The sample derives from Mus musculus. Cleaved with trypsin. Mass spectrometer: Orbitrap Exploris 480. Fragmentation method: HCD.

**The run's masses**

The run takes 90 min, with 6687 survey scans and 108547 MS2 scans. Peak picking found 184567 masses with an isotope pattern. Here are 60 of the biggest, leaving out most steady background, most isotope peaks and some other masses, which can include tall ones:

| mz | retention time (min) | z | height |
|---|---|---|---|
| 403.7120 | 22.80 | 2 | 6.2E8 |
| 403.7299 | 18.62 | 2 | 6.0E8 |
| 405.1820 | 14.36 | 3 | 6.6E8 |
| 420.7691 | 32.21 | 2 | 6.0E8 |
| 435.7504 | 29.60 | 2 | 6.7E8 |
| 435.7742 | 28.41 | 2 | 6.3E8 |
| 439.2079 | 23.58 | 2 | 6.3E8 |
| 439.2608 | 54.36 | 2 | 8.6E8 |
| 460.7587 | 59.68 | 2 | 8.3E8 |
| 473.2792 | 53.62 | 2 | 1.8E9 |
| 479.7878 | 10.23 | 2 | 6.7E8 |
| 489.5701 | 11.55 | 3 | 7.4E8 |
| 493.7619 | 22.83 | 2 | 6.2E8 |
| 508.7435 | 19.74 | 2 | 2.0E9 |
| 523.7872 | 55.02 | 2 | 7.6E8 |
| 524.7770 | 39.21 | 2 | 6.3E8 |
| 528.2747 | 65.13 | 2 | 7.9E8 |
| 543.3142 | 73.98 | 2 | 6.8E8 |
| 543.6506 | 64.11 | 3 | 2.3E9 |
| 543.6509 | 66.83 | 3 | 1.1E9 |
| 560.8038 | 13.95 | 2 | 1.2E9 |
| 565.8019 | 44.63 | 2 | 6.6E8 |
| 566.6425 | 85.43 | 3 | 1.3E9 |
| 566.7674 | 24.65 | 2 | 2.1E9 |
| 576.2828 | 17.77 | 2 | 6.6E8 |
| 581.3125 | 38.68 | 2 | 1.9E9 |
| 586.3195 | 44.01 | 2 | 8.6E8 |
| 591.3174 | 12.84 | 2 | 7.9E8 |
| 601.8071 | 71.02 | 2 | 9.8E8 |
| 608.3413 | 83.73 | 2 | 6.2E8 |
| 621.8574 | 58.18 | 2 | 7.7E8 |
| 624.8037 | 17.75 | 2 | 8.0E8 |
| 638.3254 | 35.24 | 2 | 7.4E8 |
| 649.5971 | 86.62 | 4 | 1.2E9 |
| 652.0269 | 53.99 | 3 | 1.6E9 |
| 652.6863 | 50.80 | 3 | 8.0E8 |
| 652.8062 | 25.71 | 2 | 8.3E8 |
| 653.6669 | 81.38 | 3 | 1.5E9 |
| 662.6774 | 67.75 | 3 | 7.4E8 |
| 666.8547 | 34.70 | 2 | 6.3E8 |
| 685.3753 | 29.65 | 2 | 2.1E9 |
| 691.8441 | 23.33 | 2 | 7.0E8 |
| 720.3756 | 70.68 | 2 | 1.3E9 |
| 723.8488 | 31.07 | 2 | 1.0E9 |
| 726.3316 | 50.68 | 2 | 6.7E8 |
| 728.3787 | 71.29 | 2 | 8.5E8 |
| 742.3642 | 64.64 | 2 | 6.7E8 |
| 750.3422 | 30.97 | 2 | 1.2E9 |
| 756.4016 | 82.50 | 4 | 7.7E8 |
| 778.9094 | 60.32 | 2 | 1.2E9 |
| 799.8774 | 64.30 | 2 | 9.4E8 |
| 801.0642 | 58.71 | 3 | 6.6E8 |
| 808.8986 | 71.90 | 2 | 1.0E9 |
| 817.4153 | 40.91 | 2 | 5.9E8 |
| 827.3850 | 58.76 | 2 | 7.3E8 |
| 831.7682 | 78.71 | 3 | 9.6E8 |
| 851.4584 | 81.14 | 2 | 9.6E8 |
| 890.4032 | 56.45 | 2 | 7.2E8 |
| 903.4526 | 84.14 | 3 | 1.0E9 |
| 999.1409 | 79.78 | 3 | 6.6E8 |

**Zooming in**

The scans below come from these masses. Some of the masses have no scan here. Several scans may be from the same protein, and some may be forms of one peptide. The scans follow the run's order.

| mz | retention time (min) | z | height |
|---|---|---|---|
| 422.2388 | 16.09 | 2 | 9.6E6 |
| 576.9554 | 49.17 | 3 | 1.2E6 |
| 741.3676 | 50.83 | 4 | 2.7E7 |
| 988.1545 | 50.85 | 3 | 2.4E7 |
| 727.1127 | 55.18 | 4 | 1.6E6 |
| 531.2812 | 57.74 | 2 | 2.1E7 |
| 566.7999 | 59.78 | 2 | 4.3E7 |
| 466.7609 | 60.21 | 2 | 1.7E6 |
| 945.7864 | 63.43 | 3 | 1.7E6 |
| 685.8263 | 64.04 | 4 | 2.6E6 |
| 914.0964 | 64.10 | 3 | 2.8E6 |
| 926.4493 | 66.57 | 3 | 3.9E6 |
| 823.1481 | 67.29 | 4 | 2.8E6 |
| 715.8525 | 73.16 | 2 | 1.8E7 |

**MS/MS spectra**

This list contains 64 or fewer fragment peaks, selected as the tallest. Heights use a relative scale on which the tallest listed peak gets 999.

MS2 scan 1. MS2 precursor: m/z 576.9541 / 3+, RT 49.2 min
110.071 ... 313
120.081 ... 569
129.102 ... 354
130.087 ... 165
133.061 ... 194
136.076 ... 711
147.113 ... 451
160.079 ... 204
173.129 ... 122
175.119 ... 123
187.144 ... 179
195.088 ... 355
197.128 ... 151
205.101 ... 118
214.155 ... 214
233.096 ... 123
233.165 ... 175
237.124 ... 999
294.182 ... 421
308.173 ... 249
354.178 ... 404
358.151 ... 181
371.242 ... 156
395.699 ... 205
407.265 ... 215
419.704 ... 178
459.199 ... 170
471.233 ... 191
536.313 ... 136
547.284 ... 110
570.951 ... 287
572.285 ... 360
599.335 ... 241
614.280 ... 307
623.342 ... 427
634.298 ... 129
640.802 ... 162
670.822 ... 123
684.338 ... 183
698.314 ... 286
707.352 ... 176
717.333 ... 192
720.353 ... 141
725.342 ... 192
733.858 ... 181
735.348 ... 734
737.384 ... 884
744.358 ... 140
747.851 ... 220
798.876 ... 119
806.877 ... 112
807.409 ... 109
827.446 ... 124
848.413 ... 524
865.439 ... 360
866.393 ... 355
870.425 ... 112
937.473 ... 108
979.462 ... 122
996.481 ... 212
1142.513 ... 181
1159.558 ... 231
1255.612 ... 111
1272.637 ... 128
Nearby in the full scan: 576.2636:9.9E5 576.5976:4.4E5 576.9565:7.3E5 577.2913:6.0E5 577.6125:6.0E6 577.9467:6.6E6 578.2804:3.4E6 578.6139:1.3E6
Proposed sequence: QIFINNEWHDAVSR
Confidence: strong, 90%
Source protein: Aldehyde dehydrogenase, mitochondrial (Aldh2, P47738)
Annotation:
110.07	imm H
120.08	imm F
175.12	y1
214.16	a2
547.28	y5
570.95	parent-H2O^3
614.28	y10^2
670.82	y11^2
684.34	y6
735.35	y12-H2O^2
744.36	y12^2
870.43	y7

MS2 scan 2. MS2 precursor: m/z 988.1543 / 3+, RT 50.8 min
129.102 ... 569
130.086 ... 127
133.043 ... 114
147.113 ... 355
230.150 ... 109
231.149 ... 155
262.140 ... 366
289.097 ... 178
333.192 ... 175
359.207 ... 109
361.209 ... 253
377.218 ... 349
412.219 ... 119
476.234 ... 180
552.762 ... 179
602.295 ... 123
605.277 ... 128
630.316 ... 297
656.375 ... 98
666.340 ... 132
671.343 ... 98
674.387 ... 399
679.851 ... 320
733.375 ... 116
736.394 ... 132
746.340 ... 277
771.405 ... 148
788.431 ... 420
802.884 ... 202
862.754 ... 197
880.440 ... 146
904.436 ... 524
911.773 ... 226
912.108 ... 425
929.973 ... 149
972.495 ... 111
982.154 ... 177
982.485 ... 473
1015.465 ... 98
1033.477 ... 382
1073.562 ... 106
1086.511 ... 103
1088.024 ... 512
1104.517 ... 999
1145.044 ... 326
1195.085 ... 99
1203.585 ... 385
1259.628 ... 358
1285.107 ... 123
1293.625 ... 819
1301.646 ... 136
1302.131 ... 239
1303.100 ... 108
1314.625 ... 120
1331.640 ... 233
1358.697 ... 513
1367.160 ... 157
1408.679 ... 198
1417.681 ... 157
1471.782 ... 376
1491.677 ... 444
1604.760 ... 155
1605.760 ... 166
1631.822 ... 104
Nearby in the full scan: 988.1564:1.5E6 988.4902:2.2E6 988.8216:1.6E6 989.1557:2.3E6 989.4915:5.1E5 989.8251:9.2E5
Proposed sequence: KTFPTVNPSTGEVIC[+57.0215]QVAEGNKEDVDK
Confidence: very strong, 99%
Source protein: Aldehyde dehydrogenase, mitochondrial (Aldh2, P47738)
Annotation:
129.10	y1-H2O
130.09	y1-NH3
133.04	imm C(cam)
147.11	y1
230.15	b2
262.14	y2
289.10	C[+57.0215]Q internal
359.21	b3-H2O
361.21	y3
377.22	b3
412.22	PTVN internal
476.23	y4
552.76	y10^2
602.30	y11^2
605.28	y5
630.32	b12^2
656.38	b6-H2O
671.34	b13-NH3^2
674.39	b6
679.85	b13^2
733.38	y6
736.39	b14^2
746.34	y13^2
771.41	b7-NH3
788.43	b7
802.88	y14^2
862.75	y24^3
880.44	b16^2
904.44	y8
911.77	y25^3
912.11	y25^3 iso1
929.97	b17^2
982.15	parent-H2O^3
982.49	parent-NH3^3
1015.47	y9-H2O
1033.48	y9
1073.56	b10
1086.51	y10-H2O
1088.02	y20^2
1104.52	y10
1145.04	y21^2
1203.59	y11
1259.63	b12
1285.11	y24-NH3^2
1293.63	y24^2
1314.63	y12-NH3
1331.64	y12
1358.70	b13
1367.16	y25^2
1408.68	b26^2
1417.68	y26^2
1471.78	b14
1491.68	y13
1604.76	y14
1605.76	y14 iso1
1631.82	b15

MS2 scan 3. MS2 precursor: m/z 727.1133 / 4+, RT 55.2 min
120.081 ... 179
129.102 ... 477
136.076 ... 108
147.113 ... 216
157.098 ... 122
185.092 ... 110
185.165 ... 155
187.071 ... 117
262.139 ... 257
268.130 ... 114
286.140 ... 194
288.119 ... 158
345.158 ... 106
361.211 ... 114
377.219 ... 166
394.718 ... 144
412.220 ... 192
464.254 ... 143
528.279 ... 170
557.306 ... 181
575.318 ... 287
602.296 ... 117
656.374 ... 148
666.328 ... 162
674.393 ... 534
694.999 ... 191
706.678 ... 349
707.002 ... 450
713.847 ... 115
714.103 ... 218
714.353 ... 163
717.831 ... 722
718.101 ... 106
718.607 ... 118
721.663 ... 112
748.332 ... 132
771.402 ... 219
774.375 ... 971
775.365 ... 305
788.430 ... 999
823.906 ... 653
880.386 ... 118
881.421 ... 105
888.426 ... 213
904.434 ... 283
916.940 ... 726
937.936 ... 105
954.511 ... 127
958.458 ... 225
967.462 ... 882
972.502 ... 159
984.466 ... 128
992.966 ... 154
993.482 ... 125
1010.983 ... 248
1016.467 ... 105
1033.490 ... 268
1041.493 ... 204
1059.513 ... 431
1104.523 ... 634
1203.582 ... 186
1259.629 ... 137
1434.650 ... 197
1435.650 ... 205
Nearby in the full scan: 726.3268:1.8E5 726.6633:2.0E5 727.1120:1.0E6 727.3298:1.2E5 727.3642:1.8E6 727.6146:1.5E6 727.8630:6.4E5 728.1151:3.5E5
Compared with scan 2, the neutral mass is about 57.02 Da lighter. The peaks in common include that scan's y1, y2, y3, y8, y9, y10, y11 and y11^2. Moved by the same mass, divided by the ion's charge: that scan's y13 to 1434.65, y13^2 to 717.83, y14^2 to 774.38, y20^2 to 1059.51.
Proposed sequence: KTFPTVNPSTGEVICQVAEGNKEDVDK
Confidence: very strong, 99%
Source protein: Aldehyde dehydrogenase, mitochondrial (Aldh2, P47738)
Annotation:
120.08	imm F
129.10	y1-H2O
147.11	y1
157.10	PS-CO internal
185.09	PS internal
187.07	GE internal
262.14	y2
268.13	PST-H2O internal
286.14	PST internal
288.12	TGE internal
345.16	ICQ internal
361.21	y3
377.22	b3
394.72	b7^2
412.22	PTVN internal
528.28	b10-H2O^2
557.31	b5-H2O
575.32	b5
602.30	y11^2
656.37	b6-H2O
666.33	y12^2
674.39	b6
706.68	y20^3
717.83	y13^2
771.40	b7-NH3
774.38	y14^2
788.43	b7
823.91	y15^2
888.43	y16^2
904.43	y8
916.94	y17^2
954.51	b9-H2O
958.46	y18-H2O^2
967.46	y18^2
972.50	b9
1010.98	y19^2
1016.47	y9-NH3
1033.49	y9
1059.51	y20^2
1104.52	y10
1203.58	y11
1259.63	b12
1434.65	y13
1435.65	y13 iso1

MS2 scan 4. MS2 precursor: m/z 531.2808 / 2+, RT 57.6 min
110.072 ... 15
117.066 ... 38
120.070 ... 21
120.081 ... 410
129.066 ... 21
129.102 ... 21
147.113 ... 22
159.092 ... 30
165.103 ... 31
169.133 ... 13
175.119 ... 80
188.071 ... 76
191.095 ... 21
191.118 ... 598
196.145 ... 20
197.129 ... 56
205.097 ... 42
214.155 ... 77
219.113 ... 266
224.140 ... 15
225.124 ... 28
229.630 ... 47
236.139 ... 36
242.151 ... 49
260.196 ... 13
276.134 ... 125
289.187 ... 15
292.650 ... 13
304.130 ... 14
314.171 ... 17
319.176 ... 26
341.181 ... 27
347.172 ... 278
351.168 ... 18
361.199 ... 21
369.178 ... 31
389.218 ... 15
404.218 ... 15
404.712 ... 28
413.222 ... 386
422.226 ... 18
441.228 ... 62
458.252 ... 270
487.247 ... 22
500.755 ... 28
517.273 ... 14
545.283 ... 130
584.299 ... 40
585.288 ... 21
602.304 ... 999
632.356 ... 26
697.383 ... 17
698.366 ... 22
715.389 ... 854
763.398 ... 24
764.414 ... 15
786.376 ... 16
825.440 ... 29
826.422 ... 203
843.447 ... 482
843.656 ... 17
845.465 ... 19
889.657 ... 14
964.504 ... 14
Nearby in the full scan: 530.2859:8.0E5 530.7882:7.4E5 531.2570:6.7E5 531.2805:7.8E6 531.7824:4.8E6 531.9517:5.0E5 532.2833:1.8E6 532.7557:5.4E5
Proposed sequence: AFQLGSPWR
Confidence: strong, 85%
Runners-up: AFQIGSPWR (very weak, 10%)
Source protein: Aldehyde dehydrogenase, mitochondrial (Aldh2, P47738) (or a close relative)
Annotation under the best match:
120.08	imm F
159.09	imm W
175.12	y1
191.12	a2
214.16	QL-CO internal
219.11	b2
242.15	QL internal
276.13	FQ internal
292.65	y5-H2O^2
319.18	a3
347.17	b3
361.20	y2
389.22	FQL internal
413.22	y7-H2O^2
422.23	y7^2
441.23	y3-NH3
458.25	y3
487.25	y8-NH3^2
517.27	b5
545.28	y4
584.30	y5-H2O
602.30	y5
697.38	y6-H2O
698.37	y6-NH3
715.39	y6
825.44	y7-H2O
826.42	y7-NH3
843.45	y7

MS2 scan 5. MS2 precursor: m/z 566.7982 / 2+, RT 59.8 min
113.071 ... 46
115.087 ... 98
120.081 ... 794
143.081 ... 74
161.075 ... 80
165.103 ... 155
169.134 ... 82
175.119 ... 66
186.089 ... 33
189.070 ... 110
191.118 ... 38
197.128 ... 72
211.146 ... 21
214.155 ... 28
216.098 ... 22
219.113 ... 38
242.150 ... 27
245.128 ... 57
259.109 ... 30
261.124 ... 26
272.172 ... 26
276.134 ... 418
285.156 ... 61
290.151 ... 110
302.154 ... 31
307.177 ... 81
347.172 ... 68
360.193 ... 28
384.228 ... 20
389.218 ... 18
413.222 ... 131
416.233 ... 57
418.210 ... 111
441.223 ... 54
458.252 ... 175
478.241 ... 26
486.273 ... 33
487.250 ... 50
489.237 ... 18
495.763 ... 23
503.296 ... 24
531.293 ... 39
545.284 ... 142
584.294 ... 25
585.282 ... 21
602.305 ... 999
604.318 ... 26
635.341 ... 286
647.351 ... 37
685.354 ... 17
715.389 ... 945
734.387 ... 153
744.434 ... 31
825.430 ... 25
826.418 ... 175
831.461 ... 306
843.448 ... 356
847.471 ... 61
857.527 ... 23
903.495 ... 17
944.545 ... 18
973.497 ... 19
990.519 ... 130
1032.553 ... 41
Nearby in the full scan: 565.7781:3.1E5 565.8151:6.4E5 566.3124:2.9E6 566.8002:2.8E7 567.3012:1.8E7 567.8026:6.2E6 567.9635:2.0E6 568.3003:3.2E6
Compared with scan 4, this peptide measures about 71.03 Da heavier. The peaks in common include scan 4's y1, y3, y4, y5, y6 and y7. Moved by the same mass: scan 4's b2 to 290.15 (b3 here), b3 to 418.21 (b4 here).
Proposed sequence: AAFQLGSPWR
Confidence: very strong, 99%
Source protein: Aldehyde dehydrogenase, mitochondrial (Aldh2, P47738)
Annotation:
115.09	a2
120.08	imm F
143.08	b2
175.12	y1
191.12	AF-CO internal
214.16	QL-CO internal
219.11	AF internal
242.15	QL internal
276.13	FQ internal
290.15	b3
347.17	AFQ internal
389.22	FQL internal
413.22	y7-H2O^2
418.21	b4
441.22	y3-NH3
458.25	y3
487.25	y8-NH3^2
495.76	y8^2
503.30	a5
531.29	b5
545.28	y4
584.29	y5-H2O
585.28	y5-NH3
602.31	y5
715.39	y6
825.43	y7-H2O
826.42	y7-NH3
843.45	y7
973.50	y8-NH3
990.52	y8
Probably co-isolated: VGQISFDLPR, charge 2, m/z 566.31; its peaks: y2 272.17, b3 285.16, y5 647.35, y6 734.39, y7 847.47, y9 1032.55

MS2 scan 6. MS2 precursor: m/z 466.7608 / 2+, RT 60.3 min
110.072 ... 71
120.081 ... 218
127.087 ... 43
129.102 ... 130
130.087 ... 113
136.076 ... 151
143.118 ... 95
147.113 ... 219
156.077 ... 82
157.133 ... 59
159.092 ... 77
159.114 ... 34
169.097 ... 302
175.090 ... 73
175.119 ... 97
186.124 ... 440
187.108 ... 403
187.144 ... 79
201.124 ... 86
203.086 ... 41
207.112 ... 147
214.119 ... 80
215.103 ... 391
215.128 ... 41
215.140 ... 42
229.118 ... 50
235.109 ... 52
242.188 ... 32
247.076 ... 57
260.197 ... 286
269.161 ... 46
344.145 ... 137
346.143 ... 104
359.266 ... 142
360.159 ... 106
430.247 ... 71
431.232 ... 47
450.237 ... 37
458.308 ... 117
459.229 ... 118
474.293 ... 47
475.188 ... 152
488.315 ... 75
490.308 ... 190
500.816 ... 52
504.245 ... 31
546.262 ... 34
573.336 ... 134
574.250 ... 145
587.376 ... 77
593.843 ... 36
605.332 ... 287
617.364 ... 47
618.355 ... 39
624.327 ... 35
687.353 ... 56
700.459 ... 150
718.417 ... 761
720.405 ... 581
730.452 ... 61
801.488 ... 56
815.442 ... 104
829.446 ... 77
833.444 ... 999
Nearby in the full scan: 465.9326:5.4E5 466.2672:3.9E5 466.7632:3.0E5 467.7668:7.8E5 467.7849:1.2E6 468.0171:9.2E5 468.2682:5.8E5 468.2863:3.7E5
Proposed sequence: VDLDMVLK
Confidence: very strong, 99%
Source protein: Aldehyde dehydrogenase, mitochondrial (Aldh2, P47738)
Annotation:
129.10	y1-H2O
130.09	y1-NH3
147.11	y1
187.11	a2
201.12	DL-CO internal
215.10	b2
229.12	DL internal
242.19	y2-H2O
247.08	DM internal
260.20	y2
344.15	DLD internal
346.14	DMV internal
359.27	y3
360.16	LDM internal
459.23	LDMV internal
475.19	DLDM internal
490.31	y4
546.26	a5
574.25	b5
605.33	y5
718.42	y6
833.44	y7

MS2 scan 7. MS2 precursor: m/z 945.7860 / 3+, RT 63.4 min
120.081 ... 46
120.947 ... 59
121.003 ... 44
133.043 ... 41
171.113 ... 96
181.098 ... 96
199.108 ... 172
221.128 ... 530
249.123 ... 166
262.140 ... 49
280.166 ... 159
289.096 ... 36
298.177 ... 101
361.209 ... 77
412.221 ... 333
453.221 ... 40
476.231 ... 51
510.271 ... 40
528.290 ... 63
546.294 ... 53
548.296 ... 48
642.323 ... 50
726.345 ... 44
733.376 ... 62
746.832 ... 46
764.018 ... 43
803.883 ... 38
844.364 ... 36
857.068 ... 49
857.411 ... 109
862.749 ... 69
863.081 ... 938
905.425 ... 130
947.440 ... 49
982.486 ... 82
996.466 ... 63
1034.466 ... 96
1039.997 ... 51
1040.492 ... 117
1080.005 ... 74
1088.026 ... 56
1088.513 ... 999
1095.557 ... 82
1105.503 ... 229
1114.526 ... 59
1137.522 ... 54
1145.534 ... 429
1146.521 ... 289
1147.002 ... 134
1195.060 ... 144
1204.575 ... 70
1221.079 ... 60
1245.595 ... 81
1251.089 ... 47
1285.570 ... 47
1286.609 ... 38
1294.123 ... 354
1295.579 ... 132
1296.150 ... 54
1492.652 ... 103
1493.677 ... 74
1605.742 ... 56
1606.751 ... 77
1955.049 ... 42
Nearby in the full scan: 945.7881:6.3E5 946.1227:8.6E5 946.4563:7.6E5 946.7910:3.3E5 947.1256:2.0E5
Relative to scan 2, the neutral mass is about 127.10 Da lighter. Recurring here: that scan's y2, y3, y4 and y6.
Proposed sequence: TFPTVNPSTGEVIC[+57.0215]QVAEGN[+0.9840]KEDVDK
Confidence: strong, 95%
Source protein: Aldehyde dehydrogenase, mitochondrial (Aldh2, P47738)
Annotation:
120.08	imm F
133.04	imm C(cam)
171.11	VA internal
181.10	PT-H2O internal
199.11	PT internal
221.13	a2
249.12	b2
262.14	y2
280.17	PTV-H2O internal
289.10	C[+57.0215]Q internal
298.18	PTV internal
361.21	y3
412.22	PTVN internal
453.22	y8^2
476.23	y4
528.29	b5-H2O
546.29	b5
642.32	b6-H2O
733.38	y6
746.83	y13^2
863.08	y24^3
905.43	y8
996.47	y18^2
1034.47	y9
1040.00	y19^2
1040.49	y19^2 iso1
1080.01	y20-NH3^2
1088.51	y20^2
1105.50	y10
1114.53	b11-NH3
1145.53	y21^2
1195.06	y22^2
1204.58	y11
1245.60	y23^2
1294.12	y24^2
1492.65	y13
1605.74	y14
1606.75	y14 iso1

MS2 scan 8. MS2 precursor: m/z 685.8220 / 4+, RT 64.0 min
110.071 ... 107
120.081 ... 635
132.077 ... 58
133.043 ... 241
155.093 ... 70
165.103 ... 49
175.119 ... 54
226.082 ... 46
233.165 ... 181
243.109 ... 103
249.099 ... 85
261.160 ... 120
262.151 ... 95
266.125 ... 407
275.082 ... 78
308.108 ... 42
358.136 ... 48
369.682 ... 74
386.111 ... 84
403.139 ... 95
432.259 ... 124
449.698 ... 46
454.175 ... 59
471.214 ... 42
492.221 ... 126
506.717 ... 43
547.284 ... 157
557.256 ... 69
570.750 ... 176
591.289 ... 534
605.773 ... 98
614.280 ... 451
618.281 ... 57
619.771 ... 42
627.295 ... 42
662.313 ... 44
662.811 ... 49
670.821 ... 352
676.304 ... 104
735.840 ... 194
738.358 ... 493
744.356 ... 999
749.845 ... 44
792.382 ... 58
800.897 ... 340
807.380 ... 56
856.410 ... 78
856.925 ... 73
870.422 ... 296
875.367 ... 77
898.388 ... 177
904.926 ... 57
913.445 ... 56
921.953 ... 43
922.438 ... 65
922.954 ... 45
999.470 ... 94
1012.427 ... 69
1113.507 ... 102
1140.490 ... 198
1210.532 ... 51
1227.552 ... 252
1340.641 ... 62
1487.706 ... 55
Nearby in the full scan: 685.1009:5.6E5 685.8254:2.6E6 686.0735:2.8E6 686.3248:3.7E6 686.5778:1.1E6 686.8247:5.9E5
Against scan 1, this peptide measures about 1011.42 Da heavier. Recurring here: that scan's y1, y5, y7, y10^2, y11^2 and y12^2.
Proposed sequence: HQPEVFC[+57.0215]NQIFINNEWHDAVSR
Confidence: very strong, 99%
Source protein: Aldehyde dehydrogenase, mitochondrial (Aldh2, P47738)
Annotation:
110.07	imm H
120.08	imm F
133.04	imm C(cam)
175.12	y1
233.17	IF-CO internal
243.11	NQ internal
249.10	b2-NH3
261.16	IF internal
262.15	y2
266.13	b2
275.08	C[+57.0215]N internal
308.11	FC[+57.0215] internal
358.14	NNE internal
369.68	b6^2
403.14	C[+57.0215]NQ internal
432.26	y4
449.70	b7^2
492.22	b4
506.72	b8^2
547.28	y5
557.26	y9^2
570.75	b9^2
591.29	b5
605.77	y10-NH3^2
614.28	y10^2
618.28	b10-H2O^2
627.30	b10^2
662.31	y11-NH3^2
662.81	y11-NH3^2 iso1
670.82	y11^2
735.84	y12-NH3^2
738.36	b6
744.36	y12^2
792.38	y13-NH3^2
800.90	y13^2
856.41	y14-NH3^2
870.42	y7
898.39	b7
921.95	y15^2
999.47	y8
1012.43	b8
1113.51	y9
1140.49	b9
1210.53	y10-NH3
1227.55	y10
1340.64	y11
1487.71	y12

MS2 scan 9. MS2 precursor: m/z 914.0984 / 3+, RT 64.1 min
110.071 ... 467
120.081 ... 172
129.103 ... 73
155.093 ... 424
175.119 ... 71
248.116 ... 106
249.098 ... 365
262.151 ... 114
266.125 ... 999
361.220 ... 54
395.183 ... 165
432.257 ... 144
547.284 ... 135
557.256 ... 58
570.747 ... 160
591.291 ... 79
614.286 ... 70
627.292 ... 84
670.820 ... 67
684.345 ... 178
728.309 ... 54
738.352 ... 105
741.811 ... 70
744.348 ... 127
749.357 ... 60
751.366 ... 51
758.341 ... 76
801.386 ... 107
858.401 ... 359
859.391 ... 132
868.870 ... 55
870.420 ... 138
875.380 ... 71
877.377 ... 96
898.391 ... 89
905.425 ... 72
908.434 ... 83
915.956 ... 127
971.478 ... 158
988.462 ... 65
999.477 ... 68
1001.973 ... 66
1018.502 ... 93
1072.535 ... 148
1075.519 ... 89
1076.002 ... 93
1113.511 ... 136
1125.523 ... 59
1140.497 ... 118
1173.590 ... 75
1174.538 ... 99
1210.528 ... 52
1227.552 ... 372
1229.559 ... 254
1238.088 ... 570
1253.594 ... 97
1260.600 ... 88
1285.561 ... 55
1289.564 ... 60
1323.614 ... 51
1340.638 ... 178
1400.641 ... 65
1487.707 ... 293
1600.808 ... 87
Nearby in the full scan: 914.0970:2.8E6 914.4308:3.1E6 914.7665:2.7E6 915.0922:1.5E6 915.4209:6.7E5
Same neutral mass as scan 8, at another charge and at about the same time. The peaks in common include that scan's y9, y9^2, y10, y10^2, y11, y11^2, y12 and y12^2.
Proposed sequence: HQPEVFC[+57.0215]NQIFINNEWHDAVSR
Confidence: very strong, 99%
Source protein: Aldehyde dehydrogenase, mitochondrial (Aldh2, P47738)
Annotation:
110.07	imm H
120.08	imm F
175.12	y1
248.12	b2-H2O
249.10	b2-NH3
262.15	y2
266.13	b2
361.22	y3
432.26	y4
547.28	y5
557.26	y9^2
570.75	b9^2
591.29	b5
614.29	y10^2
627.29	b10^2
670.82	y11^2
684.35	y6
738.35	b6
744.35	y12^2
870.42	y7
898.39	b7
908.43	parent-NH3^3
999.48	y8
1001.97	y16^2
1113.51	y9
1140.50	b9
1210.53	y10-NH3
1227.55	y10
1229.56	y20-NH3^2
1238.09	y20^2
1253.59	b10
1323.61	y11-NH3
1340.64	y11
1400.64	b11
1487.71	y12
1600.81	y13

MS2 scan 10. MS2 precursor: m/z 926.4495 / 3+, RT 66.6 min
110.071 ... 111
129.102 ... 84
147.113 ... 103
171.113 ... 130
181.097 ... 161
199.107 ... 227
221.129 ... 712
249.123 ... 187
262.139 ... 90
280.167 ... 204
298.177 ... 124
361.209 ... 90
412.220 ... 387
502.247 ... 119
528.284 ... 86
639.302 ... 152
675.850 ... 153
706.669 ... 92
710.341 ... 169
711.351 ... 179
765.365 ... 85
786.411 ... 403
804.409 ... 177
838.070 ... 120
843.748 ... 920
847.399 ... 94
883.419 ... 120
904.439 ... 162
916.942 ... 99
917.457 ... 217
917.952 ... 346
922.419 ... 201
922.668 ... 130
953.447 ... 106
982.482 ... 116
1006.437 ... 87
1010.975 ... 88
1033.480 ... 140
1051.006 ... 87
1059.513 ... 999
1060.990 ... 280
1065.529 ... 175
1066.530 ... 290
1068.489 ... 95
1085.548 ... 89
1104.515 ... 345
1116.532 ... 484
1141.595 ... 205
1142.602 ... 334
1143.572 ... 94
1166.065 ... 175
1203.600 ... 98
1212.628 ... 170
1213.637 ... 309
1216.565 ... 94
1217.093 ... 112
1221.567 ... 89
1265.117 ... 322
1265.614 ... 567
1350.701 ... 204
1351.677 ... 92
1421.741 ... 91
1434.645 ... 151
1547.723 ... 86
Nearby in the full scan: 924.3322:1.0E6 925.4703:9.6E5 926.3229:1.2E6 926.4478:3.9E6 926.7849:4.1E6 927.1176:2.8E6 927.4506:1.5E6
Relative to scan 7, the neutral mass is about 58.01 Da lighter. Shared peaks include that scan's b2, y2 and y3. Moved by the same mass, divided by the ion's charge: that scan's y8 to 847.40 (y7 here), y13 to 1434.65, y14 to 1547.72, y19^2 to 1010.98, y20^2 to 1059.51.
Proposed sequence: TFPTVNPSTGEVICQVAEGNKEDVDK
Confidence: very strong, 99%
Source protein: Aldehyde dehydrogenase, mitochondrial (Aldh2, P47738)
Annotation:
129.10	y1-H2O
147.11	y1
221.13	a2
249.12	b2
262.14	y2
280.17	PTV-H2O internal
298.18	PTV internal
361.21	y3
412.22	PTVN internal
528.28	b5-H2O
765.37	y14-H2O^2
843.75	y24^3
847.40	y7
904.44	y8
916.94	y17^2
1010.98	y19^2
1033.48	y9
1051.01	y20-NH3^2
1059.51	y20^2
1104.52	y10
1116.53	y21^2
1166.07	y22^2
1203.60	y11
1216.57	y23^2
1265.12	y24^2
1265.61	y24^2 iso1
1434.65	y13
1547.72	y14

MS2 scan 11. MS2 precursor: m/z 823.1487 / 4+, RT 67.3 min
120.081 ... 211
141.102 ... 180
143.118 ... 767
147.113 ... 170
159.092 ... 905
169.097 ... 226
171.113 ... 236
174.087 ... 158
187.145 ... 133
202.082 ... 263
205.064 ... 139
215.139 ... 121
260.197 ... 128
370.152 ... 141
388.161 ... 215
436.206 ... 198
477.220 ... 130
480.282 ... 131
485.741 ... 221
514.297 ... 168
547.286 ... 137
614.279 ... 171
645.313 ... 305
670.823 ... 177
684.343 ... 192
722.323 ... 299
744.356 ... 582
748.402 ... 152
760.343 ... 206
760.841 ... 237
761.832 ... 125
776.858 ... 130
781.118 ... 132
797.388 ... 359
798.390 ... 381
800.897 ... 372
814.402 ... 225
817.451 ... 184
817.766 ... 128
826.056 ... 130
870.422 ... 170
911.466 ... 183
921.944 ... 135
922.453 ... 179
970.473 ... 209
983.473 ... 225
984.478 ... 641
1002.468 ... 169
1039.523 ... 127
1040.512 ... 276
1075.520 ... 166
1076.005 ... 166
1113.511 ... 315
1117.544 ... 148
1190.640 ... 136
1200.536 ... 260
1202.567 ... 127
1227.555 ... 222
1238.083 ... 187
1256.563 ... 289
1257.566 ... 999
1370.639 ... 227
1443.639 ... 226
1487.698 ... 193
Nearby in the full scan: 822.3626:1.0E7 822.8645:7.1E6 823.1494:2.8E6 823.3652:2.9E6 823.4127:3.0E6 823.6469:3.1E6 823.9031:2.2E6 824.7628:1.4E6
Against scan 9, this peptide measures about 549.29 Da heavier. The peaks in common include scan 9's y7, y9, y10, y10^2, y11^2, y12, y12^2 and y20^2.
Proposed sequence: AVPAPNHQPEVFC[+57.0215]NQIFINNEWHDAVSR
Confidence: strong, 90%
Source protein: Aldehyde dehydrogenase, mitochondrial (Aldh2, P47738)
Annotation:
120.08	imm F
141.10	PA-CO internal
143.12	a2
159.09	imm W
169.10	PA internal
171.11	b2
477.22	PNHQ internal
547.29	y5
614.28	y10^2
645.31	PAPNHQ internal
670.82	y11^2
684.34	y6
744.36	y12^2
798.39	b8-NH3
800.90	y13^2
870.42	y7
921.94	y15^2
922.45	y15^2 iso1
1113.51	y9
1227.56	y10
1238.08	y20^2
1370.64	y22^2
1487.70	y12

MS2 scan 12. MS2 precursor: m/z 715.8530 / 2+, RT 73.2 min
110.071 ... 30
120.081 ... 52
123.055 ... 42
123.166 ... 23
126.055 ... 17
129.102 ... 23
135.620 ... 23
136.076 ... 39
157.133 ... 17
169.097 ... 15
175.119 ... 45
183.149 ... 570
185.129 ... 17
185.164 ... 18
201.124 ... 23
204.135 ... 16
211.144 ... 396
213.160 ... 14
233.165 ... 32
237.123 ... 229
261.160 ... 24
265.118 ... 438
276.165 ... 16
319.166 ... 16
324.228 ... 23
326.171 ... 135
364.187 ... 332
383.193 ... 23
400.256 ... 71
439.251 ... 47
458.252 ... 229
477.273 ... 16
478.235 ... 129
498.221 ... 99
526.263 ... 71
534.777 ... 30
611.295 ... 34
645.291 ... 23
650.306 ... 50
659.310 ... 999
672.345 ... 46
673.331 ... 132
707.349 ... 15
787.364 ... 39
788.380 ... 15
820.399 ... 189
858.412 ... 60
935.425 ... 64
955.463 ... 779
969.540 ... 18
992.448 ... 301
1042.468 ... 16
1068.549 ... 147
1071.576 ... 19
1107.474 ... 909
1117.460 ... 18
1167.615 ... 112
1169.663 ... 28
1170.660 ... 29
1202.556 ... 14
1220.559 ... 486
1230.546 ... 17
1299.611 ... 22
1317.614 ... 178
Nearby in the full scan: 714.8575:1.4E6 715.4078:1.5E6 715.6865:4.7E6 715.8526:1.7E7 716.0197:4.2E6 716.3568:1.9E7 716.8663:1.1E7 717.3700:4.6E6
Proposed sequence: IPIDGDFFSYTR
Confidence: very strong, 99%
Source protein: Aldehyde dehydrogenase, mitochondrial (Aldh2, P47738)
Annotation:
120.08	imm F
136.08	imm Y
175.12	y1
183.15	a2
211.14	b2
237.12	YT-CO internal
265.12	YT internal
276.17	y2
324.23	b3
326.17	PID internal
383.19	PIDG internal
439.25	b4
498.22	PIDGD internal
526.26	y4
645.29	PIDGDF internal
650.31	y11-H2O^2
659.31	y11^2
673.33	y5
820.40	y6
935.43	y7
992.45	y8
1107.47	y9
1202.56	y10-H2O
1220.56	y10
1299.61	y11-H2O
1317.61	y11

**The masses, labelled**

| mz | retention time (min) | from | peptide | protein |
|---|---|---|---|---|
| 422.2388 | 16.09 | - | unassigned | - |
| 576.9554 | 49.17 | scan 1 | QIFINNEWHDAVSR | Aldh2 |
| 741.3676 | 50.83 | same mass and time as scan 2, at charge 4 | KTFPTVNPSTGEVIC[+57.0215]QVAEGNKEDVDK | Aldh2 |
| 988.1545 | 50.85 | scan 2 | KTFPTVNPSTGEVIC[+57.0215]QVAEGNKEDVDK | Aldh2 |
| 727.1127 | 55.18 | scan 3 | KTFPTVNPSTGEVICQVAEGNKEDVDK | Aldh2 |
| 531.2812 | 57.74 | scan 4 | AFQLGSPWR | Aldh2 (or a close relative) |
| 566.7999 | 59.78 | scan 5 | AAFQLGSPWR | Aldh2 |
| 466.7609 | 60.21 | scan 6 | VDLDMVLK | Aldh2 |
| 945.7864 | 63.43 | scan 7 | TFPTVNPSTGEVIC[+57.0215]QVAEGN[+0.9840]KEDVDK | Aldh2 |
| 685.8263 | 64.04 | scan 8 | HQPEVFC[+57.0215]NQIFINNEWHDAVSR | Aldh2 |
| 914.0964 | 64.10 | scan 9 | HQPEVFC[+57.0215]NQIFINNEWHDAVSR | Aldh2 |
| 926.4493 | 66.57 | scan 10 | TFPTVNPSTGEVICQVAEGNKEDVDK | Aldh2 |
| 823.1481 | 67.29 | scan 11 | AVPAPNHQPEVFC[+57.0215]NQIFINNEWHDAVSR | Aldh2 |
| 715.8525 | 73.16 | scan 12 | IPIDGDFFSYTR | Aldh2 |

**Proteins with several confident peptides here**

- Scans 1, 2, 3, 4, 5, 6, 7, 8, 9, 10, 11 and 12: 9 peptides of Aldehyde dehydrogenase, mitochondrial (Aldh2, P47738). These scans cover residues 26-80, 87-96, 139-146 and 163-174 of its 519 residues. 1 of the peptides could also come from a close relative.